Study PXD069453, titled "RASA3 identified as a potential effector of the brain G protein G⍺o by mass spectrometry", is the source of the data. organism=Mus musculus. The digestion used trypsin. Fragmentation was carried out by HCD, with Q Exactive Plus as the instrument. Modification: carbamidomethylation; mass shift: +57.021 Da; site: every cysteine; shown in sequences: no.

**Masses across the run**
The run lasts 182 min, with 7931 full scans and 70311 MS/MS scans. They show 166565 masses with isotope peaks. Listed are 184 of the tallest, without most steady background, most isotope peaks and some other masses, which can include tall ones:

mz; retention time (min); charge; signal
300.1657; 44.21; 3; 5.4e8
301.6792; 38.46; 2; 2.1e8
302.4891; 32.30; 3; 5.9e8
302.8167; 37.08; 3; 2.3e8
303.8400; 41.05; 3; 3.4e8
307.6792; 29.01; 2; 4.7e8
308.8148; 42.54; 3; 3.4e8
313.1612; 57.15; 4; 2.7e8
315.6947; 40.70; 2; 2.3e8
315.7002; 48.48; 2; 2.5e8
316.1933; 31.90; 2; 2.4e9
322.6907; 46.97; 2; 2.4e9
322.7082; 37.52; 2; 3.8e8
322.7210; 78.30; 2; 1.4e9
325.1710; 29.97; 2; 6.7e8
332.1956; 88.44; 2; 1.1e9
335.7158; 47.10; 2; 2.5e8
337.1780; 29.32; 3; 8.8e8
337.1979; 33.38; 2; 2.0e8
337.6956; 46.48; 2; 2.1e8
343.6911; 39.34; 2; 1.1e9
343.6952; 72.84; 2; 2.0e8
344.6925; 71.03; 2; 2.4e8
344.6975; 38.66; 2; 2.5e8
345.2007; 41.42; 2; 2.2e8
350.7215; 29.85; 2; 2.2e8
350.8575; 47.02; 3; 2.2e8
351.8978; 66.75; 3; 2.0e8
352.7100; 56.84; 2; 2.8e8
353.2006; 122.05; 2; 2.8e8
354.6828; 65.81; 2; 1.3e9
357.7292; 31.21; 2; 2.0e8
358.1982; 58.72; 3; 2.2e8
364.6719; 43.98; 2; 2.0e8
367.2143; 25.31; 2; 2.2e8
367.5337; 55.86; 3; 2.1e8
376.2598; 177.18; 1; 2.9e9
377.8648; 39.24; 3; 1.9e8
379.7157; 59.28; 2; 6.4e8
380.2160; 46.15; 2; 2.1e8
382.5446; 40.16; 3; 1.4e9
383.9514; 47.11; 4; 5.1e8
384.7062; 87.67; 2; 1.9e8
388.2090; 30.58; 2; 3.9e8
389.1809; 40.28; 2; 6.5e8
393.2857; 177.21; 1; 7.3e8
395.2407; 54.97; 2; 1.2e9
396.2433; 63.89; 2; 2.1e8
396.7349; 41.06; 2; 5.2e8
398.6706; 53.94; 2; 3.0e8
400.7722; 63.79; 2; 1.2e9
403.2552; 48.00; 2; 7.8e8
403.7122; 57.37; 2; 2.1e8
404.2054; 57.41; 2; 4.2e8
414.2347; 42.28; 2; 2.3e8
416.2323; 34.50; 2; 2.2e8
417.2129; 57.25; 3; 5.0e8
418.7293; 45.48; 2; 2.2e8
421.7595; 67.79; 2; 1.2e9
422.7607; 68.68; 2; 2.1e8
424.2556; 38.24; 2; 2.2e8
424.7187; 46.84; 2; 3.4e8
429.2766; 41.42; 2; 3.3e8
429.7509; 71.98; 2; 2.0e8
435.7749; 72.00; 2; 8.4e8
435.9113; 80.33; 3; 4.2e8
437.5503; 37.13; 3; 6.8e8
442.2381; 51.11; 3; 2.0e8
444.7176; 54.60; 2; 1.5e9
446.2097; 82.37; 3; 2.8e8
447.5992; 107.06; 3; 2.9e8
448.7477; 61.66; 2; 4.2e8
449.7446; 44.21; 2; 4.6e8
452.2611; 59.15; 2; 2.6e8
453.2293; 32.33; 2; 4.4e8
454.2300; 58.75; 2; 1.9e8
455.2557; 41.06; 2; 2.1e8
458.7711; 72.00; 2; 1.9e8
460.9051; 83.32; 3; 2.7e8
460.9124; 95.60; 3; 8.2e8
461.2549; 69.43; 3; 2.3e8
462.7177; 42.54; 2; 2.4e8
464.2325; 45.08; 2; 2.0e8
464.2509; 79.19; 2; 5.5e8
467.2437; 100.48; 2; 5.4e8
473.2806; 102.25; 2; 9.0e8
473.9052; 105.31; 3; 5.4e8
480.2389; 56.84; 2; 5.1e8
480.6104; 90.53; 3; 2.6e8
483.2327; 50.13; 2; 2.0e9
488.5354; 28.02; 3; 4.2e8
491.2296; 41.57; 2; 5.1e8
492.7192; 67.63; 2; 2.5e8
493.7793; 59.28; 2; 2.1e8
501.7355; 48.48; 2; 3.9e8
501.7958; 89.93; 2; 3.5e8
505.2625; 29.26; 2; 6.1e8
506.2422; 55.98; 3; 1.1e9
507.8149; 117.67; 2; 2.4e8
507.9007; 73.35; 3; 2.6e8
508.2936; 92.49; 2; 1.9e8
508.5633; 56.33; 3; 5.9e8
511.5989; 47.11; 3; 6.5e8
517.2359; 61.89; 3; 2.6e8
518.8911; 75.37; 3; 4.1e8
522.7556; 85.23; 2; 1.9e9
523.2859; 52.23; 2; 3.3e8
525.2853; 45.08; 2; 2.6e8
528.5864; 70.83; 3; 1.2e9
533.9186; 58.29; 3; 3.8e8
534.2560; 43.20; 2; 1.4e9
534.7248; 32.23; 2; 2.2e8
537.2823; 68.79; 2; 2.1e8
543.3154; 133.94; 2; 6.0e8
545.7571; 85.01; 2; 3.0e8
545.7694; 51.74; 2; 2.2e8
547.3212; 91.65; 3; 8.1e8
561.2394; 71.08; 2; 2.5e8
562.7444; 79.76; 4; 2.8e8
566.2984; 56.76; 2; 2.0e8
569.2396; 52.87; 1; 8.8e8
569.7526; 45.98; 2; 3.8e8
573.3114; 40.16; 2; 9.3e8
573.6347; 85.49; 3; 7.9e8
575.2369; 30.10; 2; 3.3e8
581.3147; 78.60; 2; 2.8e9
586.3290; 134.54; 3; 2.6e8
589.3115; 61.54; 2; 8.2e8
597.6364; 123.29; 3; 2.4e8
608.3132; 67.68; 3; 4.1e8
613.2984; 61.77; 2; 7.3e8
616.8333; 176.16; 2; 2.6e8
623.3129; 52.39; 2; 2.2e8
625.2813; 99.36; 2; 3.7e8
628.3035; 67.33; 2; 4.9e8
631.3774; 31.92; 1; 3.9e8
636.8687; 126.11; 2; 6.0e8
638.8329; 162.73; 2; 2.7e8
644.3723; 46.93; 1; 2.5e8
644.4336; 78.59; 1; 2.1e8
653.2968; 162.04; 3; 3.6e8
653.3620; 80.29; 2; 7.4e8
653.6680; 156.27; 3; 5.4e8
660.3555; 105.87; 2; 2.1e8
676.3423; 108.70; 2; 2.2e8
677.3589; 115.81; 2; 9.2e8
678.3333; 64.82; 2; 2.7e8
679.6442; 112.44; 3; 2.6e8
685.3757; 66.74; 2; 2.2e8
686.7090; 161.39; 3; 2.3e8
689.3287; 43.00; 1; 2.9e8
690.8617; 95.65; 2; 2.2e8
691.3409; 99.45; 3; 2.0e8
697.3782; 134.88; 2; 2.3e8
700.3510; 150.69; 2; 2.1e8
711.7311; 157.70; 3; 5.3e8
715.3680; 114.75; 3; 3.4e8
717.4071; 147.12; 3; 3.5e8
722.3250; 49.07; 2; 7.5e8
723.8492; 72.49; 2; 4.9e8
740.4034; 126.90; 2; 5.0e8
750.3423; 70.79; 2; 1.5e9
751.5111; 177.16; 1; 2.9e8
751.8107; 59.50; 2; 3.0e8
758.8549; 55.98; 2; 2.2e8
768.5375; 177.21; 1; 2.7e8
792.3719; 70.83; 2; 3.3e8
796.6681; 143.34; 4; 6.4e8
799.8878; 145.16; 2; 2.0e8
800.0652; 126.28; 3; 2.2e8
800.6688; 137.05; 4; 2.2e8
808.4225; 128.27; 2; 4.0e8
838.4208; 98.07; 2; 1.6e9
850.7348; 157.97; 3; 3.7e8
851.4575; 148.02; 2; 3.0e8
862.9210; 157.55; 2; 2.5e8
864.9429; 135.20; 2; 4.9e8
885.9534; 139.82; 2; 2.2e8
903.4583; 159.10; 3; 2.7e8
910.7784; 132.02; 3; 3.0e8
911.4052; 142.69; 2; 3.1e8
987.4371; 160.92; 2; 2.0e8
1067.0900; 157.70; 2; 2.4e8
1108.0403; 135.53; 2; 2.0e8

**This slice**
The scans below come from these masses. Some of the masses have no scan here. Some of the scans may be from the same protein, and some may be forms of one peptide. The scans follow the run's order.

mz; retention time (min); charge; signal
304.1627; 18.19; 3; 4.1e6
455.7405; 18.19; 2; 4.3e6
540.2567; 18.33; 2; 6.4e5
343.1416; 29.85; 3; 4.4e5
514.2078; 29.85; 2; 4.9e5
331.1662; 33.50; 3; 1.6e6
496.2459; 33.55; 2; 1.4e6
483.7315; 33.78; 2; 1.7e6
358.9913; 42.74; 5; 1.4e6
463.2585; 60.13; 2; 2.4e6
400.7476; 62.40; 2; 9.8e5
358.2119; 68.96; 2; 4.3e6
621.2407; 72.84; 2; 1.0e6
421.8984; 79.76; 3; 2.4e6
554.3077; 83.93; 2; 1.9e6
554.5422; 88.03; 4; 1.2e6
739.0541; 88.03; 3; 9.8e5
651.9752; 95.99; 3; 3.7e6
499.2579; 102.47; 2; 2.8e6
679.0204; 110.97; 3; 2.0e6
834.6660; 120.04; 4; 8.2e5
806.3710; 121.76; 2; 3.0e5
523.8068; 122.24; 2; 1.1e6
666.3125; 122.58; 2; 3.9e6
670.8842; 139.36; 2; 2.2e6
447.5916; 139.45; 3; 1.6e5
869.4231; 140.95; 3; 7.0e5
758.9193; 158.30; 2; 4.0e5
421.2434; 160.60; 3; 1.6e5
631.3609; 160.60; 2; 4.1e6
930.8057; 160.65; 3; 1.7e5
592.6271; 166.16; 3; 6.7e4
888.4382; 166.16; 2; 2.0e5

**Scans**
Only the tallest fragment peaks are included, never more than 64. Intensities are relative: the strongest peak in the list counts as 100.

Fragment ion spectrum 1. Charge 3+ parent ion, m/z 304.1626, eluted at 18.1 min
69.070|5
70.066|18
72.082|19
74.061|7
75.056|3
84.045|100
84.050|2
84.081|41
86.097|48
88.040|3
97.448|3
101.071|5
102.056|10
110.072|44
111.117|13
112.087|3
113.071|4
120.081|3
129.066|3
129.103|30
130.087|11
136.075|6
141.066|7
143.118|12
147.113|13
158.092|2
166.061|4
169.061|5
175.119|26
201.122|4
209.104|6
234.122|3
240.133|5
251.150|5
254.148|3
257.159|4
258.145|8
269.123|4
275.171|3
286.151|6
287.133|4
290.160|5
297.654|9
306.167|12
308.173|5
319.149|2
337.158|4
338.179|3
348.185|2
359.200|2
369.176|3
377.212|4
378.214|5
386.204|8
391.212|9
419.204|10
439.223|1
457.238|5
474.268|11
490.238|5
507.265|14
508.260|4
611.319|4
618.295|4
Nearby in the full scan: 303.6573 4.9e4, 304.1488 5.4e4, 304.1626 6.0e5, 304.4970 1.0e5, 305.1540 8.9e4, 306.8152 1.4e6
Fragment matches:
ion	m/z
y1 +K	147.113
y1 2+	74.061
y2 +Q	275.171
y4 +AQ	474.268
y5 +H	611.319
y5 2+	306.167
y7 2+ +GI	391.212
b5	508.260
y1-H2O	129.103
y1-NH3	130.087
y2-H2O	257.159
y2-NH3	258.145
y3-NH3	386.204
y4-NH3	457.238
y5-NH3 2+	297.654
b2-H2O	169.061
b4-H2O	419.204
b5-H2O	490.238
b6-H2O	618.295
a1	102.056
internal GIH	308.173
E-H2O immonium	84.045
K-NH3 immonium	84.081
L/I immonium	86.097
Q immonium	101.071
H immonium	110.072
Candidates, best first:
1. EGIHAQQK, 0.99

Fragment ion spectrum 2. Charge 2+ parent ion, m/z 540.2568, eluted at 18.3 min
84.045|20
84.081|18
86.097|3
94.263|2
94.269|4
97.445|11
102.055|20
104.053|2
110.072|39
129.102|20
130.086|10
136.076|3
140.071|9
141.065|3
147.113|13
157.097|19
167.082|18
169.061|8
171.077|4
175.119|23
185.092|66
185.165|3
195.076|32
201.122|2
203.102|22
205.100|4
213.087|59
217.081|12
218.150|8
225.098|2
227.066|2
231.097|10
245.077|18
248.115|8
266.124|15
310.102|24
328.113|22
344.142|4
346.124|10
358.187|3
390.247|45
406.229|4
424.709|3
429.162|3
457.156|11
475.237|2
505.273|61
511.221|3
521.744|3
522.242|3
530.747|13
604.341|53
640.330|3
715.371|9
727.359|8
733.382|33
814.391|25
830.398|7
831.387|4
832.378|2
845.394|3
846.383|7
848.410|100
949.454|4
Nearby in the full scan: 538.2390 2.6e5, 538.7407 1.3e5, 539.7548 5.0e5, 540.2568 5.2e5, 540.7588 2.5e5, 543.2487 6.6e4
Fragment matches:
ion	m/z
y1 +K	147.113
y2 +A	218.150
y4 +ST	406.229
y6 +AY	640.330
y7 +S	727.359
y8 +S	814.391
b3 +AGH	266.124
b6 +SSA	511.221
y1-H2O	129.102
y1-NH3	130.086
y2-NH3	201.122
b3-H2O	248.115
K-NH3 immonium	84.081
H immonium	110.072
Y immonium	136.076
Candidates, best first:
1. AGHSSAYSTAK, 0.90

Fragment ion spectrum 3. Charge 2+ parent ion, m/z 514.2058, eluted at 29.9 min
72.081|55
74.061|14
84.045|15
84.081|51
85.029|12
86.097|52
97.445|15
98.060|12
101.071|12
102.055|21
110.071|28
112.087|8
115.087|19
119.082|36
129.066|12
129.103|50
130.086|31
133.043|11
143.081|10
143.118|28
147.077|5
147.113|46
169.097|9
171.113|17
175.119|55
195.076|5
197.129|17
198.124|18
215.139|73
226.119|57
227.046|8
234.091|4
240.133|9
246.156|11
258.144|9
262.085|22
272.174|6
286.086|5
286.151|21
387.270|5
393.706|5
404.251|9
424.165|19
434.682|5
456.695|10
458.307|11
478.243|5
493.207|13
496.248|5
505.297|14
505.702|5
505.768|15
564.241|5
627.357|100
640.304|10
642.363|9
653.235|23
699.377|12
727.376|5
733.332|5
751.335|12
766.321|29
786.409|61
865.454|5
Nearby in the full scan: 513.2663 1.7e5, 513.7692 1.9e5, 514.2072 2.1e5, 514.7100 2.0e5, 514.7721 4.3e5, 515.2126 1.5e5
Fragment matches:
ion	m/z
y1 +K	147.113
y4 +CGE	493.207
y5 +C	653.235
y6 +I	766.321
b2 +TC	262.085
y1-H2O	129.103
y1-NH3	130.086
y2-H2O	258.144
a1	74.061
a2	234.091
E-H2O immonium	84.045
K-NH3 immonium	84.081
L/I immonium	86.097
E immonium	102.055
C(cam) immonium	133.043
Candidates, best first:
1. TCICCGEK, 0.98

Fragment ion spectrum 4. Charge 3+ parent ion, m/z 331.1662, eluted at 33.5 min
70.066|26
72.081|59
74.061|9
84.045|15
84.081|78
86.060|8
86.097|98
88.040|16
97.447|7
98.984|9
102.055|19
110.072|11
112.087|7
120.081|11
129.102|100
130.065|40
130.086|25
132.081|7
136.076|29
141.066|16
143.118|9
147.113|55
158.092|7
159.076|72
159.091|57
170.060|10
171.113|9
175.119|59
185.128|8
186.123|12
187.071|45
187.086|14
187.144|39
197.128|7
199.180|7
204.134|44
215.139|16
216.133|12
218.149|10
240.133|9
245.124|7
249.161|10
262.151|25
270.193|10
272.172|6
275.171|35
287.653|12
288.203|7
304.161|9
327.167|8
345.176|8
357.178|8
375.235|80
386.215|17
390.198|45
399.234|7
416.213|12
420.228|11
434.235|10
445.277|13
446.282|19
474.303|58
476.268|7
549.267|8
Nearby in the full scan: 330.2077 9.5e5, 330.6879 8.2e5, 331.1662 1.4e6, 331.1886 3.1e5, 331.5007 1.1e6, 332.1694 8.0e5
Fragment matches:
ion	m/z
y1 +K	147.113
y1 2+	74.061
y2 +G	204.134
y3 +A	275.171
y4 +D	390.198
b2 +SK	216.133
b3 +E	345.176
b4 +A	416.213
y1-H2O	129.102
y1-NH3	130.086
y2-H2O	186.123
y4-NH3 2+	187.086
b3-H2O	327.167
E-H2O immonium	84.045
K-NH3 immonium	84.081
D immonium	88.040
E immonium	102.055
W immonium	159.091
Candidates, best first:
1. SKEAWDAGK, 0.99

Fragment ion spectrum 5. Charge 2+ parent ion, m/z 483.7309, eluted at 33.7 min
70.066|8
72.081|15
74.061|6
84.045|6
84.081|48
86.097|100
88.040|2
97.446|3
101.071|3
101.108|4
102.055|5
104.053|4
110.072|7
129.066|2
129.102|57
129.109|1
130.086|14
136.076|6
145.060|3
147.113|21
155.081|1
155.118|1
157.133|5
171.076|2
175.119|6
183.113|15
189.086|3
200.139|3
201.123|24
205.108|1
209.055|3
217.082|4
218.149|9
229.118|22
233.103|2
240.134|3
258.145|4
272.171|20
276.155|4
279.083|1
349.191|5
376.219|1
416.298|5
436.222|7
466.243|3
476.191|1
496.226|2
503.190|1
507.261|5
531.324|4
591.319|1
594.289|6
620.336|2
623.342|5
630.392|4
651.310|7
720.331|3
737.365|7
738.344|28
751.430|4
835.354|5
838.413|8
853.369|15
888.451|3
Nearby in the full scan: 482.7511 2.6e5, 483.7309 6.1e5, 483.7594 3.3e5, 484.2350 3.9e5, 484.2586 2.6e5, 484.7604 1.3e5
Fragment matches:
ion	m/z
y1 +K	147.113
y2 +A	218.149
y3 +M	349.191
y4 +S	436.222
y5 +A	507.261
y6 +S	594.289
y7 +G	651.310
y8 +S	738.344
y9 +D	853.369
b2 +LD	229.118
y1-H2O	129.102
y1-NH3	130.086
y2-H2O	200.139
y8-H2O	720.331
y9-H2O	835.354
a2	201.123
internal SG	145.060
K-NH3 immonium	84.081
L/I immonium	86.097
D immonium	88.040
K immonium	101.108
M immonium	104.053
Candidates, best first:
1. LDSGSASMAK, 0.99

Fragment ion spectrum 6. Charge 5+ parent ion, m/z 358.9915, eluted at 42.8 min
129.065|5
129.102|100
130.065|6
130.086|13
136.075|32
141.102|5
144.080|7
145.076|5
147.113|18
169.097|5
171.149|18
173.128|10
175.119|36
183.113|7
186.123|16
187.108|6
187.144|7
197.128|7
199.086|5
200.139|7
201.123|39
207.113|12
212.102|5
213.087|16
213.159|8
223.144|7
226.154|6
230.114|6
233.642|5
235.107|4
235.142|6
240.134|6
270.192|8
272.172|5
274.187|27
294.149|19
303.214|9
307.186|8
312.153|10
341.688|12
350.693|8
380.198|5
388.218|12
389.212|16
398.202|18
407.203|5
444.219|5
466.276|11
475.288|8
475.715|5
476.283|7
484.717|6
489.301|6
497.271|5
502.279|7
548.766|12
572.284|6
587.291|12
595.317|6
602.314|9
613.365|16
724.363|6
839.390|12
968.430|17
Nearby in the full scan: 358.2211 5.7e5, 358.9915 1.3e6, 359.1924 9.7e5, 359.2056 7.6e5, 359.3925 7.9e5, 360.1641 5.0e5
Fragment matches:
ion	m/z
y1 +R	175.119
y2 +K	303.214
y3 +Y	466.276
y3 2+	233.642
y4 +E	595.317
y5 +E	724.363
y6 +D	839.390
y7 +E	968.430
y7 2+	484.717
y8 2+ +K	548.766
b2 +GK	186.123
b4 +PD	398.202
b5 +V	497.271
y7-H2O 2+	475.715
b2-NH3	169.097
b5-H2O 2+	240.134
internal PDV	312.153
Y immonium	136.075
Candidates, best first:
1. GKPDVVVKEDEEYKR, 0.99

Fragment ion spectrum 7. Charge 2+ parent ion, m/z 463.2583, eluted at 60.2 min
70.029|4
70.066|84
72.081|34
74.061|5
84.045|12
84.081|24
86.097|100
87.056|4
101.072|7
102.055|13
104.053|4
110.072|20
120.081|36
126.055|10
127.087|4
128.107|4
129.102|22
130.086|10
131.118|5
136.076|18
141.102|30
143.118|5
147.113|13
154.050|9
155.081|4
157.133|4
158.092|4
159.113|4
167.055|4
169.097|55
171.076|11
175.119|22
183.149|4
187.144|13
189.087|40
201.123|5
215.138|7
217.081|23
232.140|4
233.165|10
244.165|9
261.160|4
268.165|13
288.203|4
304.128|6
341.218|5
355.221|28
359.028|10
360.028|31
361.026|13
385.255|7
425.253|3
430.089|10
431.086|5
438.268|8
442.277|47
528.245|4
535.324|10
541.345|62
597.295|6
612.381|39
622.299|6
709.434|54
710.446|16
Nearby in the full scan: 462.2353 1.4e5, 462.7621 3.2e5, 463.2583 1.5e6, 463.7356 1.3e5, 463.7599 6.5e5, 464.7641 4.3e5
Fragment matches:
ion	m/z
y1 +R	175.119
y2 +L	288.203
y3 +P	385.255
y4 +G	442.277
y5 +V	541.345
y6 +A	612.381
y7 +P	709.434
y7 2+	355.221
b2 +SE	217.081
y1-NH3	158.092
y4-NH3	425.253
a2	189.087
internal GP-CO	127.087
internal PA-CO	141.102
internal GP	155.081
internal PA	169.097
internal PAV	268.165
internal PAVGPL	535.324
P immonium	70.066
V immonium	72.081
E-H2O immonium	84.045
L/I immonium	86.097
E immonium	102.055
Candidates, best first:
1. SEPAVGPLR, 0.99

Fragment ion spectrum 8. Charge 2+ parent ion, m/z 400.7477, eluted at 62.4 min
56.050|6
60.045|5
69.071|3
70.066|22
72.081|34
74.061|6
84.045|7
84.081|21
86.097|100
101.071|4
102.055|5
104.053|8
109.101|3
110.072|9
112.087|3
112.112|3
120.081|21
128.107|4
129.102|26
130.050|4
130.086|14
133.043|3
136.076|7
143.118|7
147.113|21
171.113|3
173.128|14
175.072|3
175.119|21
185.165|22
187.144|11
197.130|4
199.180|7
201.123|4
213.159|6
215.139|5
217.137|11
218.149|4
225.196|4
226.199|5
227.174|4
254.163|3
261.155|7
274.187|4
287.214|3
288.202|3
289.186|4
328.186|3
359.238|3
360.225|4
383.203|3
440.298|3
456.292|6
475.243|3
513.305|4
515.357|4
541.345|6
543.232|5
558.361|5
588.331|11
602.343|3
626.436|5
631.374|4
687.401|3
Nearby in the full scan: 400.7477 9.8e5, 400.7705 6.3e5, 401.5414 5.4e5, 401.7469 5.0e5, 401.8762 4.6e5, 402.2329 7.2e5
Fragment matches:
ion	m/z
y1 +K	147.113
y2 +N	261.155
y3 +V	360.225
y5 +DL	588.331
b2 +VI	213.159
b3 +D	328.186
y1-H2O	129.102
y1-NH3	130.086
a2	185.165
V immonium	72.081
K-NH3 immonium	84.081
L/I immonium	86.097
Candidates, best first:
1. VIDLVNK, 0.50
2. IVLDVNK, 0.10
3. another sequence or form, 0.40

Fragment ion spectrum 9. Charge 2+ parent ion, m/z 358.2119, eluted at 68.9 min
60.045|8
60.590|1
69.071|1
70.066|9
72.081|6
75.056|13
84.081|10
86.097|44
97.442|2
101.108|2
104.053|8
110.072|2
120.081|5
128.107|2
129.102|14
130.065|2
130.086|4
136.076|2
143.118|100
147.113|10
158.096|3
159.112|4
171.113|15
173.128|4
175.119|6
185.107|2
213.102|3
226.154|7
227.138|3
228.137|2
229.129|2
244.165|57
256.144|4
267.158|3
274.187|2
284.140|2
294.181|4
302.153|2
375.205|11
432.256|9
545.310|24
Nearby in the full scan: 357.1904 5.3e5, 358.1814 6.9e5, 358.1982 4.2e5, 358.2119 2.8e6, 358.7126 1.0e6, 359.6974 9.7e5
Fragment matches:
ion	m/z
y1 +K	147.113
y2 +P	244.165
y3 +M	375.205
y5 +GI	545.310
b2 +GI	171.113
b3 +G	228.137
y1-H2O	129.102
y1-NH3	130.086
y2-H2O	226.154
y2-NH3	227.138
a2	143.118
internal GIM	302.153
P immonium	70.066
K-NH3 immonium	84.081
L/I immonium	86.097
K immonium	101.108
M immonium	104.053
Candidates, best first:
1. GIGIMPK, 0.98

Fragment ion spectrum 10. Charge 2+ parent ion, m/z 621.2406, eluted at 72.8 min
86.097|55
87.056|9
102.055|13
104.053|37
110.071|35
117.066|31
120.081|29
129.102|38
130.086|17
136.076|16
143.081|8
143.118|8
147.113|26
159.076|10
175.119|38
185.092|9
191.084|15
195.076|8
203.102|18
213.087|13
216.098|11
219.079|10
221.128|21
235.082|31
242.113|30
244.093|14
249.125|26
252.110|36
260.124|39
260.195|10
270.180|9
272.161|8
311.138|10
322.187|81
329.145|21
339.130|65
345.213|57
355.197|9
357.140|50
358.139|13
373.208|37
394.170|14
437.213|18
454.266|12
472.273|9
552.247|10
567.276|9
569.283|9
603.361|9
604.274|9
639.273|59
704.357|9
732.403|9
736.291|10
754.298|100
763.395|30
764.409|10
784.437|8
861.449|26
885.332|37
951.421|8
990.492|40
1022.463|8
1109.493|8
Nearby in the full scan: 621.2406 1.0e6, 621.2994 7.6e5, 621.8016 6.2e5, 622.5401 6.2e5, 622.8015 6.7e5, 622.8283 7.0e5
Fragment matches:
ion	m/z
y1 +R	175.119
y2 +F	322.187
y3 +D	437.213
y5 +SD	639.273
y6 +D	754.298
y7 +M	885.332
b2 +[Gln->pyro-Glu]-QT	213.087
b4 +GS	357.140
y5-H2O 2+	311.138
y6-H2O	736.291
b2-H2O	195.076
b4-H2O	339.130
a2	185.092
a3	242.113
a4	329.145
internal TG	159.076
internal SM-CO	191.084
internal SM	219.079
M immonium	104.053
F immonium	120.081
Candidates, best first:
1. [Gln->pyro-Glu]-QTGSMDSDDFR, 0.99

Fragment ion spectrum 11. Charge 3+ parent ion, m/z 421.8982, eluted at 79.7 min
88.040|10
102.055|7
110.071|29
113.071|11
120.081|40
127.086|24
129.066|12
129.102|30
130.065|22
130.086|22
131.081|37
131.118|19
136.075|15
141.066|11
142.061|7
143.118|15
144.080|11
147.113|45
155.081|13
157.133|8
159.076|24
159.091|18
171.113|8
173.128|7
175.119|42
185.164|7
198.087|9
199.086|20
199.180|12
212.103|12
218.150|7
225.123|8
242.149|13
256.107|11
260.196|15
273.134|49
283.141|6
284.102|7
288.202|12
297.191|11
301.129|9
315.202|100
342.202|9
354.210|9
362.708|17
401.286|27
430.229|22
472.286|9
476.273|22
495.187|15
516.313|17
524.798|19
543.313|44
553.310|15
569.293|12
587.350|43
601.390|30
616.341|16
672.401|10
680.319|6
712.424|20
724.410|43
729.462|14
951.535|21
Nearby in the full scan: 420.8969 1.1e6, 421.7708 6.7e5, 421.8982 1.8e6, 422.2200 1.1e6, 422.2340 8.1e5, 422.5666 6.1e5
Fragment matches:
ion	m/z
y1 +R	175.119
y2 +L	288.202
y3 +L	401.286
y4 +D	516.313
y5 +A	587.350
y6 +H	724.410
y6 2+	362.708
y9 +GGL	951.535
y9 2+	476.273
y10 2+ +P	524.798
y11 2+ +G	553.310
b2 +AS	159.076
b2-H2O	141.066
b3-H2O	198.087
a2	131.081
internal GPG	212.103
internal DLL	342.202
D immonium	88.040
H immonium	110.071
Candidates, best first:
1. ASGPGGLHADLLR, 0.99

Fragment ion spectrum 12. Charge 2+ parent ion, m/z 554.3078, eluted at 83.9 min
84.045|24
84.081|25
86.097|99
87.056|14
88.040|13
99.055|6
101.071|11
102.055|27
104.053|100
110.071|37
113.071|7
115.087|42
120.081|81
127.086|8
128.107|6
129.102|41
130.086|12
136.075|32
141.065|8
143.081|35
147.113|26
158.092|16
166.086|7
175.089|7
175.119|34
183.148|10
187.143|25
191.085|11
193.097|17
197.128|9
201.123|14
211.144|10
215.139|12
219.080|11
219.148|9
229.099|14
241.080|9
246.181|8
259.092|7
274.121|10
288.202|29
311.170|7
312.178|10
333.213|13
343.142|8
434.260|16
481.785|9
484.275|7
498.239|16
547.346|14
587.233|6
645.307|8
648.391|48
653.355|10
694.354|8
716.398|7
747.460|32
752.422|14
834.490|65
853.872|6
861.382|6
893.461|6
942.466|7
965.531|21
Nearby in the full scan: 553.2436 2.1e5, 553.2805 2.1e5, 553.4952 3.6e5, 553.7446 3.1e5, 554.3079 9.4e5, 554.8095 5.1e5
Fragment matches:
ion	m/z
y1 +K	147.113
y2 +V	246.181
y3 +S	333.213
y4 +T	434.260
y5 +L	547.346
y6 +T	648.391
y7 +V	747.460
y8 +S	834.490
y9 +M	965.531
b2 +AA	143.081
b3 +M	274.121
y1-H2O	129.102
y1-NH3	130.086
b4-H2O	343.142
a2	115.087
internal TL-CO	187.143
internal MS-CO	191.085
internal TL-H2O	197.128
internal VT	201.123
internal TL	215.139
internal MS	219.080
K-NH3 immonium	84.081
L/I immonium	86.097
M immonium	104.053
Candidates, best first:
1. AAMSVTLTSVK, 0.99

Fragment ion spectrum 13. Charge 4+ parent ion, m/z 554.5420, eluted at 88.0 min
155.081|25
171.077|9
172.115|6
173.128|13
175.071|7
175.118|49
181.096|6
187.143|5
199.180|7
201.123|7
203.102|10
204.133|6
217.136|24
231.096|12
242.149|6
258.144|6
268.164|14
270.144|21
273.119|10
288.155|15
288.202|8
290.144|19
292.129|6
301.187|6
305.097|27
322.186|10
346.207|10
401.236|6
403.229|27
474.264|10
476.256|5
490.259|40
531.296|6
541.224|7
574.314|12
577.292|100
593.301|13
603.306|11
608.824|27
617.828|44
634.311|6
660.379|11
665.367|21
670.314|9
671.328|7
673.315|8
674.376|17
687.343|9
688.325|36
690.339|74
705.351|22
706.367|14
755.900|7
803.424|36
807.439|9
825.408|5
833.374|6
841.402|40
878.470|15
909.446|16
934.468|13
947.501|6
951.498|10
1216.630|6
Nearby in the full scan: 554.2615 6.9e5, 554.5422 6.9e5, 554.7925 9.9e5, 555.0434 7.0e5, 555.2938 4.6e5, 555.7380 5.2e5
Fragment matches:
ion	m/z
y1 +R	175.118
y2 +D	290.144
y3 +I	403.229
y4 +S	490.259
y5 +S	577.292
y6 +Q	705.351
b2 +SS	175.071
b3 +I	288.155
b4 +L	401.236
b8	951.498
b8 2+	476.256
b10 2+ +PV	574.314
b11 2+ +S	617.828
b12 2+ +I	674.376
b13 2+ +Y	755.900
y2-NH3	273.119
y6-H2O	687.343
y6-NH3	688.325
b3-H2O	270.144
b8-NH3	934.468
b11-H2O	1216.630
b11-H2O 2+	608.824
b12-H2O 2+	665.367
internal SI-CO	173.128
internal SI	201.123
internal LQ	242.149
internal YQ	292.129
Candidates, best first:
1. SSILQHERPVSIYQSSIDR, 0.99

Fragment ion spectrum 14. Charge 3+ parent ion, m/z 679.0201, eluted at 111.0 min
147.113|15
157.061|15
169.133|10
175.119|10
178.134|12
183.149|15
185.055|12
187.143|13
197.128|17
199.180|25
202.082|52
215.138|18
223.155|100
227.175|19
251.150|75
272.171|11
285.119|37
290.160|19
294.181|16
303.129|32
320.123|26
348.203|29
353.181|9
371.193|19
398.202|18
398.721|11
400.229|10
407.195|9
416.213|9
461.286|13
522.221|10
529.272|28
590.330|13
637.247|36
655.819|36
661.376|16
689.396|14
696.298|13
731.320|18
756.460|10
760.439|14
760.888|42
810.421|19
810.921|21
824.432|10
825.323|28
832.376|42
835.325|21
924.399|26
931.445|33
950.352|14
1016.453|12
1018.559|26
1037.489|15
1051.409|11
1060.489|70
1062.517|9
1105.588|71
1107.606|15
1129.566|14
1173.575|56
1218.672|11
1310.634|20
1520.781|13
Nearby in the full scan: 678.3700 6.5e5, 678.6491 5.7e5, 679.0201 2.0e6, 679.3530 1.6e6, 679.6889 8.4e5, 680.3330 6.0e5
Fragment matches:
ion	m/z
y1 +R	175.119
y2 +P	272.171
y3 +Q	400.229
y4 +E	529.272
y7 +TSD	832.376
y8 +V	931.445
y9 +E	1060.489
y10 +I	1173.575
y11 +H	1310.634
y11 2+	655.819
y13 +PI	1520.781
y13 2+	760.888
y14 2+ +V	810.421
b2 +SN	202.082
b3 +T	303.129
b4 +L	416.213
b2-NH3	185.055
b3-H2O	285.119
b4-H2O	398.202
internal PIH	348.203
internal PIHI	461.286
internal PIHIE	590.330
internal PIHIEV	689.396
y14 2+ M+1	810.921
Candidates, best first:
1. SNTLVPIHIEVTSDEQPR, 0.99

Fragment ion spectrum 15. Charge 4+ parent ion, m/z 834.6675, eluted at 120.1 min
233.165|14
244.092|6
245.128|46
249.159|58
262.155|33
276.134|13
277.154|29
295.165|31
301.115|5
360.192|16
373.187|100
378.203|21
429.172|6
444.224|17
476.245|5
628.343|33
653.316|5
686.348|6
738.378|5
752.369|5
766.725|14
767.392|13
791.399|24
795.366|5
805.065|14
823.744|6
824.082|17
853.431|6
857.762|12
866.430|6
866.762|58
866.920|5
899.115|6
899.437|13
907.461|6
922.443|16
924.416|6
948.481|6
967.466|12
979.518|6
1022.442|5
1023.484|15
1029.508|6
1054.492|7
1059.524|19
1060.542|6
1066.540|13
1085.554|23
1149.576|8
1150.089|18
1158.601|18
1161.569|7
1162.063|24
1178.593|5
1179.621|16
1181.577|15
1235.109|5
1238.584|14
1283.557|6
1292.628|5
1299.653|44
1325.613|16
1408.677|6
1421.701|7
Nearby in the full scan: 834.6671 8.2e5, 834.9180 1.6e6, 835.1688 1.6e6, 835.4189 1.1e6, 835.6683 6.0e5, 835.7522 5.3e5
Fragment matches:
ion	m/z
y2 +LY	295.165
y6	738.378
b2 +IY	277.154
b3 +T	378.203
b16 2+	907.461
b18 3+ +EN	686.348
b19 2+ +I	1085.554
b20 2+ +Q	1149.576
b20 3+	766.725
b23 2+ +GGG	1235.109
b23 3+	823.744
b24 2+ +E	1299.653
b24 3+	866.762
b25 3+ +P	899.115
b26 2+ +F	1421.701
b3-H2O	360.192
a2	249.159
internal GGE	244.092
internal GGGE	301.115
internal PFQ	373.187
internal PFQA	444.224
b23 3+ M+1	824.082
Candidates, best first:
1. IYTLSSNKPQRPGFSHENIQGGGEPFQALY, 0.90

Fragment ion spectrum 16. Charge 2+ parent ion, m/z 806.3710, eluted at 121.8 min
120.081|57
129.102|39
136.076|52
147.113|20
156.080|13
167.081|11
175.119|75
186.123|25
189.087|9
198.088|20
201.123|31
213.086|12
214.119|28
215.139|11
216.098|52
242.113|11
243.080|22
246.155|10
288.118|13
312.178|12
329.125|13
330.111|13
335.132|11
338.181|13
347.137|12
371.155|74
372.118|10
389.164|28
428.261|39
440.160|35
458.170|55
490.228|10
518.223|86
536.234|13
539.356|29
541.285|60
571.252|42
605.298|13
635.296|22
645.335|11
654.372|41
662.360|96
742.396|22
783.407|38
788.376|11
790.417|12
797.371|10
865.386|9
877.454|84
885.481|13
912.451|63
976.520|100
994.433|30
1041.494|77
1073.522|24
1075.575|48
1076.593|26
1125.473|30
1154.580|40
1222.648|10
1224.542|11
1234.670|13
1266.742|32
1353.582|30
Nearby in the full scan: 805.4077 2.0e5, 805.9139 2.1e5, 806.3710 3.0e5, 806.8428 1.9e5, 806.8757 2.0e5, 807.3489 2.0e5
Fragment matches:
ion	m/z
y1 +R	175.119
y2 +H	312.178
y5 +GTA	541.285
y6 +L	654.372
y7 +E	783.407
y8 +E	912.451
y9 +E	1041.494
y10 +L	1154.580
b2 +[Gln->pyro-Glu]-QM	243.080
b3 +S	330.111
b4 +Q	458.170
b5 +L	571.252
b4-H2O	440.160
parent-H2O 2+	797.371
internal MSQ-H2O	329.125
internal MSQ	347.137
Candidates, best first:
1. [Gln->pyro-Glu]-QMSQLEEELGTAHR, 0.90

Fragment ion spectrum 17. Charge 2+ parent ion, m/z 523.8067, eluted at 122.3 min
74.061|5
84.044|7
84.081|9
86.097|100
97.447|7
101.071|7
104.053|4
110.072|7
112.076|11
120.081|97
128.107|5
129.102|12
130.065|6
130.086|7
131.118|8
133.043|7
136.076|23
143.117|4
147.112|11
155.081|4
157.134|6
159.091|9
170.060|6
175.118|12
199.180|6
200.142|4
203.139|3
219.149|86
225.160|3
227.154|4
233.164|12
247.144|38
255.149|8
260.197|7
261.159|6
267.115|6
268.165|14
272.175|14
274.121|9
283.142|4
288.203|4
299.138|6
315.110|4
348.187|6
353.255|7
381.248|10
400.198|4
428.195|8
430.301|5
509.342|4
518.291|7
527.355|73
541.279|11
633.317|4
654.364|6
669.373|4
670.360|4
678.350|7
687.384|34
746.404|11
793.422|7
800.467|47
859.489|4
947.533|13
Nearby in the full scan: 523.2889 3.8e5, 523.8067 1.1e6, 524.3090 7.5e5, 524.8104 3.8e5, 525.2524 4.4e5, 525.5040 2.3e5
Fragment matches:
ion	m/z
y1 +K	147.112
y2 +L	260.197
y4 +GL	430.301
y5 +P	527.355
y6 +C	687.384
y7 +L	800.467
y8 +F	947.533
b2 +VF	247.144
y1-H2O	129.102
y1-NH3	130.086
y6-NH3	670.360
a2	219.149
internal PG	155.081
internal FL-CO	233.164
internal FL	261.159
internal PGL	268.165
internal LC	274.121
internal CPG	315.110
internal PGLL	381.248
internal LCPG	428.195
K-NH3 immonium	84.081
L/I immonium	86.097
F immonium	120.081
C(cam) immonium	133.043
Candidates, best first:
1. VFLCPGLLK, 0.99

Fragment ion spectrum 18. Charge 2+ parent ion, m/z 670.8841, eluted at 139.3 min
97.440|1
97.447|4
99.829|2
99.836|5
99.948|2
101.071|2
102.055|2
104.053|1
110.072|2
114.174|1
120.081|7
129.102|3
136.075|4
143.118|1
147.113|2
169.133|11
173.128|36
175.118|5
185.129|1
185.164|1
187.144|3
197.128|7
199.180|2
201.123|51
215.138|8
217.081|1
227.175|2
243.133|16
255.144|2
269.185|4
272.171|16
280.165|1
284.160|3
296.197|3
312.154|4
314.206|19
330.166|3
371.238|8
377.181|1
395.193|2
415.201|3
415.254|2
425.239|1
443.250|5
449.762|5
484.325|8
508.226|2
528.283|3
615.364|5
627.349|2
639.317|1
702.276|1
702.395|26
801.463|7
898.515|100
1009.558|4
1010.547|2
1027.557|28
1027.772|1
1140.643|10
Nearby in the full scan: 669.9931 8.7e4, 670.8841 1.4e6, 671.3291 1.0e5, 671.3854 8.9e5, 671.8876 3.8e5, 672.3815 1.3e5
Fragment matches:
ion	m/z
y1 +R	175.118
y2 +P	272.171
y3 +V	371.238
y4 +I	484.325
y5 +M	615.364
y6 +S	702.395
y7 +V	801.463
y8 +P	898.515
y8 2+	449.762
y9 +E	1027.557
y10 +I	1140.643
b2 +SL	201.123
b3 +I	314.206
b4 +E	443.250
y2-NH3	255.144
b3-H2O	296.197
b4-H2O	425.239
a2	173.128
a4	415.254
internal PV-CO	169.133
internal PV	197.128
internal LI-CO	199.180
internal IE-CO	215.138
internal LI	227.175
internal IE	243.133
internal PVS	284.160
internal PVSM	415.201
internal PVSMI	528.283
internal PVSMIV	627.349
E immonium	102.055
M immonium	104.053
Candidates, best first:
1. SLIEPVSMIVPR, 0.99

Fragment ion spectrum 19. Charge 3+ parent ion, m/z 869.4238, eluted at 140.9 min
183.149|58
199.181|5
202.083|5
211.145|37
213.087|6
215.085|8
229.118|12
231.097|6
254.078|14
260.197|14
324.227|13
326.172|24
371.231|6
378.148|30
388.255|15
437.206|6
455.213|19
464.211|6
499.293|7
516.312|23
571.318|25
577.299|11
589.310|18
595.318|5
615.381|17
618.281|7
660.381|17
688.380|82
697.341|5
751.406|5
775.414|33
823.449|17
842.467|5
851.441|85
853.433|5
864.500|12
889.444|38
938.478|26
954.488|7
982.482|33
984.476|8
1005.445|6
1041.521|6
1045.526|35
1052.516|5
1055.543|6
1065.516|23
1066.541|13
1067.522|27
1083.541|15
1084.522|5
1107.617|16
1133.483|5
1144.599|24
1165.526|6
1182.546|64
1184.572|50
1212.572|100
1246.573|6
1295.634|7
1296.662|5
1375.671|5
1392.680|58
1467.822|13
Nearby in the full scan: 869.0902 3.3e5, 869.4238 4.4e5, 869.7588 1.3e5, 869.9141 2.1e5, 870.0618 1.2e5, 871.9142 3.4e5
Fragment matches: none made
Candidates, best first: not identified

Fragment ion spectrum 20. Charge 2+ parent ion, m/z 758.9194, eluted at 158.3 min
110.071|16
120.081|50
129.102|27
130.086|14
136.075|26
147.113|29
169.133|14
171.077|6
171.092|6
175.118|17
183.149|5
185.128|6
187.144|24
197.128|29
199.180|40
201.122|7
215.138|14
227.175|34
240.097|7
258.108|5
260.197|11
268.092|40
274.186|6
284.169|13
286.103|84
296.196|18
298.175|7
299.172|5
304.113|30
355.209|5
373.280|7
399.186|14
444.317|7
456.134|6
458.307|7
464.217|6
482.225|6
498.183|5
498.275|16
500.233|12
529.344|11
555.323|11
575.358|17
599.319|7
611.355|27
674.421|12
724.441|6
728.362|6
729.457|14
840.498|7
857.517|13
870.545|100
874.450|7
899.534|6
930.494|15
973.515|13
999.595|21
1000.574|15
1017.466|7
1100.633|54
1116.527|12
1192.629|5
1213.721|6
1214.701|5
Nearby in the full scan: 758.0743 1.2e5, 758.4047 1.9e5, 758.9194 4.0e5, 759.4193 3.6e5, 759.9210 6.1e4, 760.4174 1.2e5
Fragment matches:
ion	m/z
y1 +K	147.113
y2 +L	260.197
y3 +L	373.280
y4 +A	444.317
y5 +M	575.358
y6 +V	674.421
y8 +PV	870.545
y9 +E	999.595
y10 +T	1100.633
y11 +L	1213.721
b3 +DST	304.113
y1-H2O	129.102
y1-NH3	130.086
b3-H2O	286.103
b4-H2O	399.186
b5-H2O	500.233
internal PVV	296.196
internal PVVMA	498.275
internal PVVMAL	611.355
Candidates, best first:
1. DSTLTEPVVMALLK, 0.99

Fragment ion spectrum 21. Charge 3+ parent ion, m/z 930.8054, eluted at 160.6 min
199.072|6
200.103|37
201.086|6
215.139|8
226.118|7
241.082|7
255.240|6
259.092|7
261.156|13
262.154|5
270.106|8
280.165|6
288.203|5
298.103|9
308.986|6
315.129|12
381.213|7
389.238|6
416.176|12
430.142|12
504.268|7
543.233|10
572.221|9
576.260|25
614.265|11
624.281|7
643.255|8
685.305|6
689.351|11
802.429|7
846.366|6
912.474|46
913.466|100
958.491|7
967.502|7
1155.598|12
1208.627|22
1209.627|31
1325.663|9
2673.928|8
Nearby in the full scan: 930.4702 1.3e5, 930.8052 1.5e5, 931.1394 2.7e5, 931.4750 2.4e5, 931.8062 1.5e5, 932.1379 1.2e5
Fragment matches:
ion	m/z
y2 +NK	261.156
y5 +GEE	576.260
y6 +L	689.351
y7 +L	802.429
y11	1155.598
b2 +AQ	200.103
b3 +D	315.129
b4 +T	416.176
b3-NH3	298.103
Candidates, best first:
1. AQDTAELFFEDVRLPANALLGEENK, 0.90

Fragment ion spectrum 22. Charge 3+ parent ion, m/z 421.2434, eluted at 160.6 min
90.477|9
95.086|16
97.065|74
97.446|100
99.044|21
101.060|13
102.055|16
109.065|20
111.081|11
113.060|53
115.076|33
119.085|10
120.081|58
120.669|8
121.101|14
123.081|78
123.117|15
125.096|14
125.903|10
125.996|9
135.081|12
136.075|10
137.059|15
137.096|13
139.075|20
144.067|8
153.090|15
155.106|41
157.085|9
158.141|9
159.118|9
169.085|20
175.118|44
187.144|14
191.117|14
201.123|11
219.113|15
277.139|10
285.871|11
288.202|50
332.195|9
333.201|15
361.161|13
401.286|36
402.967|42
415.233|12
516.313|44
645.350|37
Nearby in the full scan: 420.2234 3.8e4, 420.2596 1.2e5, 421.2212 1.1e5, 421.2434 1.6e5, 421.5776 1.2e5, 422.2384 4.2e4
Fragment matches:
ion	m/z
y1 +R	175.118
y2 +L	288.202
y3 +I	401.286
y4 +D	516.313
y5 +E	645.350
b2 +AF	219.113
b3 +L	332.195
a2	191.117
parent-H2O 3+	415.233
E immonium	102.055
F immonium	120.081
Candidates, best first:
1. AFLTLAEDILR, 0.99

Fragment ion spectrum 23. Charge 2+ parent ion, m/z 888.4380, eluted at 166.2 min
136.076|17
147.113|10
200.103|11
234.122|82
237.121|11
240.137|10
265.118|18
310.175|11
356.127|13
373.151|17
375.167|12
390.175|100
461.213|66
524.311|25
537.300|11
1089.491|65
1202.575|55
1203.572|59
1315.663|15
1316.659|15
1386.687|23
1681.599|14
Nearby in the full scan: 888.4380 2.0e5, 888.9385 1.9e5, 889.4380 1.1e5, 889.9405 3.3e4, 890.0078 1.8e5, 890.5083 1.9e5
Fragment matches:
ion	m/z
y1 +K	147.113
y2 +Y	310.175
y4 +TL	524.311
y8	1089.491
y9 +L	1202.575
y10 +I	1315.663
y11 +A	1386.687
b3 +NFQ	390.175
b4 +A	461.213
b3-NH3	373.151
a2	234.122
internal QA	200.103
Y immonium	136.076
y9 M+1	1203.572
y10 M+1	1316.659
Candidates, best first:
1. NFQAILCEFETLYK, 0.99

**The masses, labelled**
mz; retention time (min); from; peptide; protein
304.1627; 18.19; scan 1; EGIHAQQK; CSN1S1 of Bos taurus, a contaminant
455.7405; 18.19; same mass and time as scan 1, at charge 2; EGIHAQQK; CSN1S1 of Bos taurus, a contaminant
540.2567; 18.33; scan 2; AGHSSAYSTAK; Dclk2 (or a close relative)
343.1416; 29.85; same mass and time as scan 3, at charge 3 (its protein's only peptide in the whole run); TCICCGEK; Slc13a5 (rests on one peptide)
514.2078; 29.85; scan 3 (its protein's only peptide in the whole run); TCICCGEK; Slc13a5 (rests on one peptide)
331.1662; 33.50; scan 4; SKEAWDAGK; Acat1
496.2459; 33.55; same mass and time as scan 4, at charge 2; SKEAWDAGK; Acat1
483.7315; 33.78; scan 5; LDSGSASMAK; Acadl
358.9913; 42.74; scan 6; GKPDVVVKEDEEYKR; Acat1
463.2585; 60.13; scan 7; SEPAVGPLR; Sorbs2
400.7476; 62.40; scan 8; VIDLVNK (only a guess); -
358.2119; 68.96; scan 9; GIGIMPK; Coro2a
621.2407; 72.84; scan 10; [Gln->pyro-Glu]-QTGSMDSDDFR; Actn4
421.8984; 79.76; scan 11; ASGPGGLHADLLR; Aldh5a1
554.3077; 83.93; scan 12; AAMSVTLTSVK; Sorbs2
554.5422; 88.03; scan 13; SSILQHERPVSIYQSSIDR; Sorbs2
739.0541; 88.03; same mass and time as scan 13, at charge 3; SSILQHERPVSIYQSSIDR; Sorbs2
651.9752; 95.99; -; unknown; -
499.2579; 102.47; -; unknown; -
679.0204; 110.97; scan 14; SNTLVPIHIEVTSDEQPR; Sorbs2
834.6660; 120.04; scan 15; IYTLSSNKPQRPGFSHENIQGGGEPFQALY; Sorbs2
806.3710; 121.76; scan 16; [Gln->pyro-Glu]-QMSQLEEELGTAHR; Ppfia3
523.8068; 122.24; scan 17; VFLCPGLLK; Adgrl3
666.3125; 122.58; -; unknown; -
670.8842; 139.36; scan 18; SLIEPVSMIVPR; Coro2a
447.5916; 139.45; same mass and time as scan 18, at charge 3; SLIEPVSMIVPR; Coro2a
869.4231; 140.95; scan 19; unknown; -
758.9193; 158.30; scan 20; DSTLTEPVVMALLK; Ppp2r5c
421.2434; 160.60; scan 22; AFLTLAEDILR; Rab10
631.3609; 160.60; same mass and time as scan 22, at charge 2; AFLTLAEDILR; Rab10
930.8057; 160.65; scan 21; AQDTAELFFEDVRLPANALLGEENK; Acadl
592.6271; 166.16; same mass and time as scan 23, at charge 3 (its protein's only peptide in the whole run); NFQAILCEFETLYK; Asphd2 (rests on one peptide)
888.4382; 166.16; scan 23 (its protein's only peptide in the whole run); NFQAILCEFETLYK; Asphd2 (rests on one peptide)

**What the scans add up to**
- Scans 4 and 6: 2 peptides of Acetyl-CoA acetyltransferase, mitochondrial (Acat1, Q8QZT1). These scans cover residues 219-227 and 241-255 of its 424 residues.
- Scans 5 and 21: 2 peptides of Long-chain specific acyl-CoA dehydrogenase, mitochondrial (Acadl, P51174). These scans cover residues 255-279 and 360-369 of its 430 residues.
- Scans 7, 12, 13, 14 and 15: 5 peptides of Sorbin and SH3 domain-containing protein 2 (Sorbs2, Q3UTJ2). These scans cover residues 13-23, 300-318, 339-347, 653-670 and 1101-1130 of its 1180 residues.
- Scans 9 and 18: 2 peptides of Coronin-2A (Coro2a, Q8C0P5). These scans cover residues 321-327 and 348-359 of its 524 residues.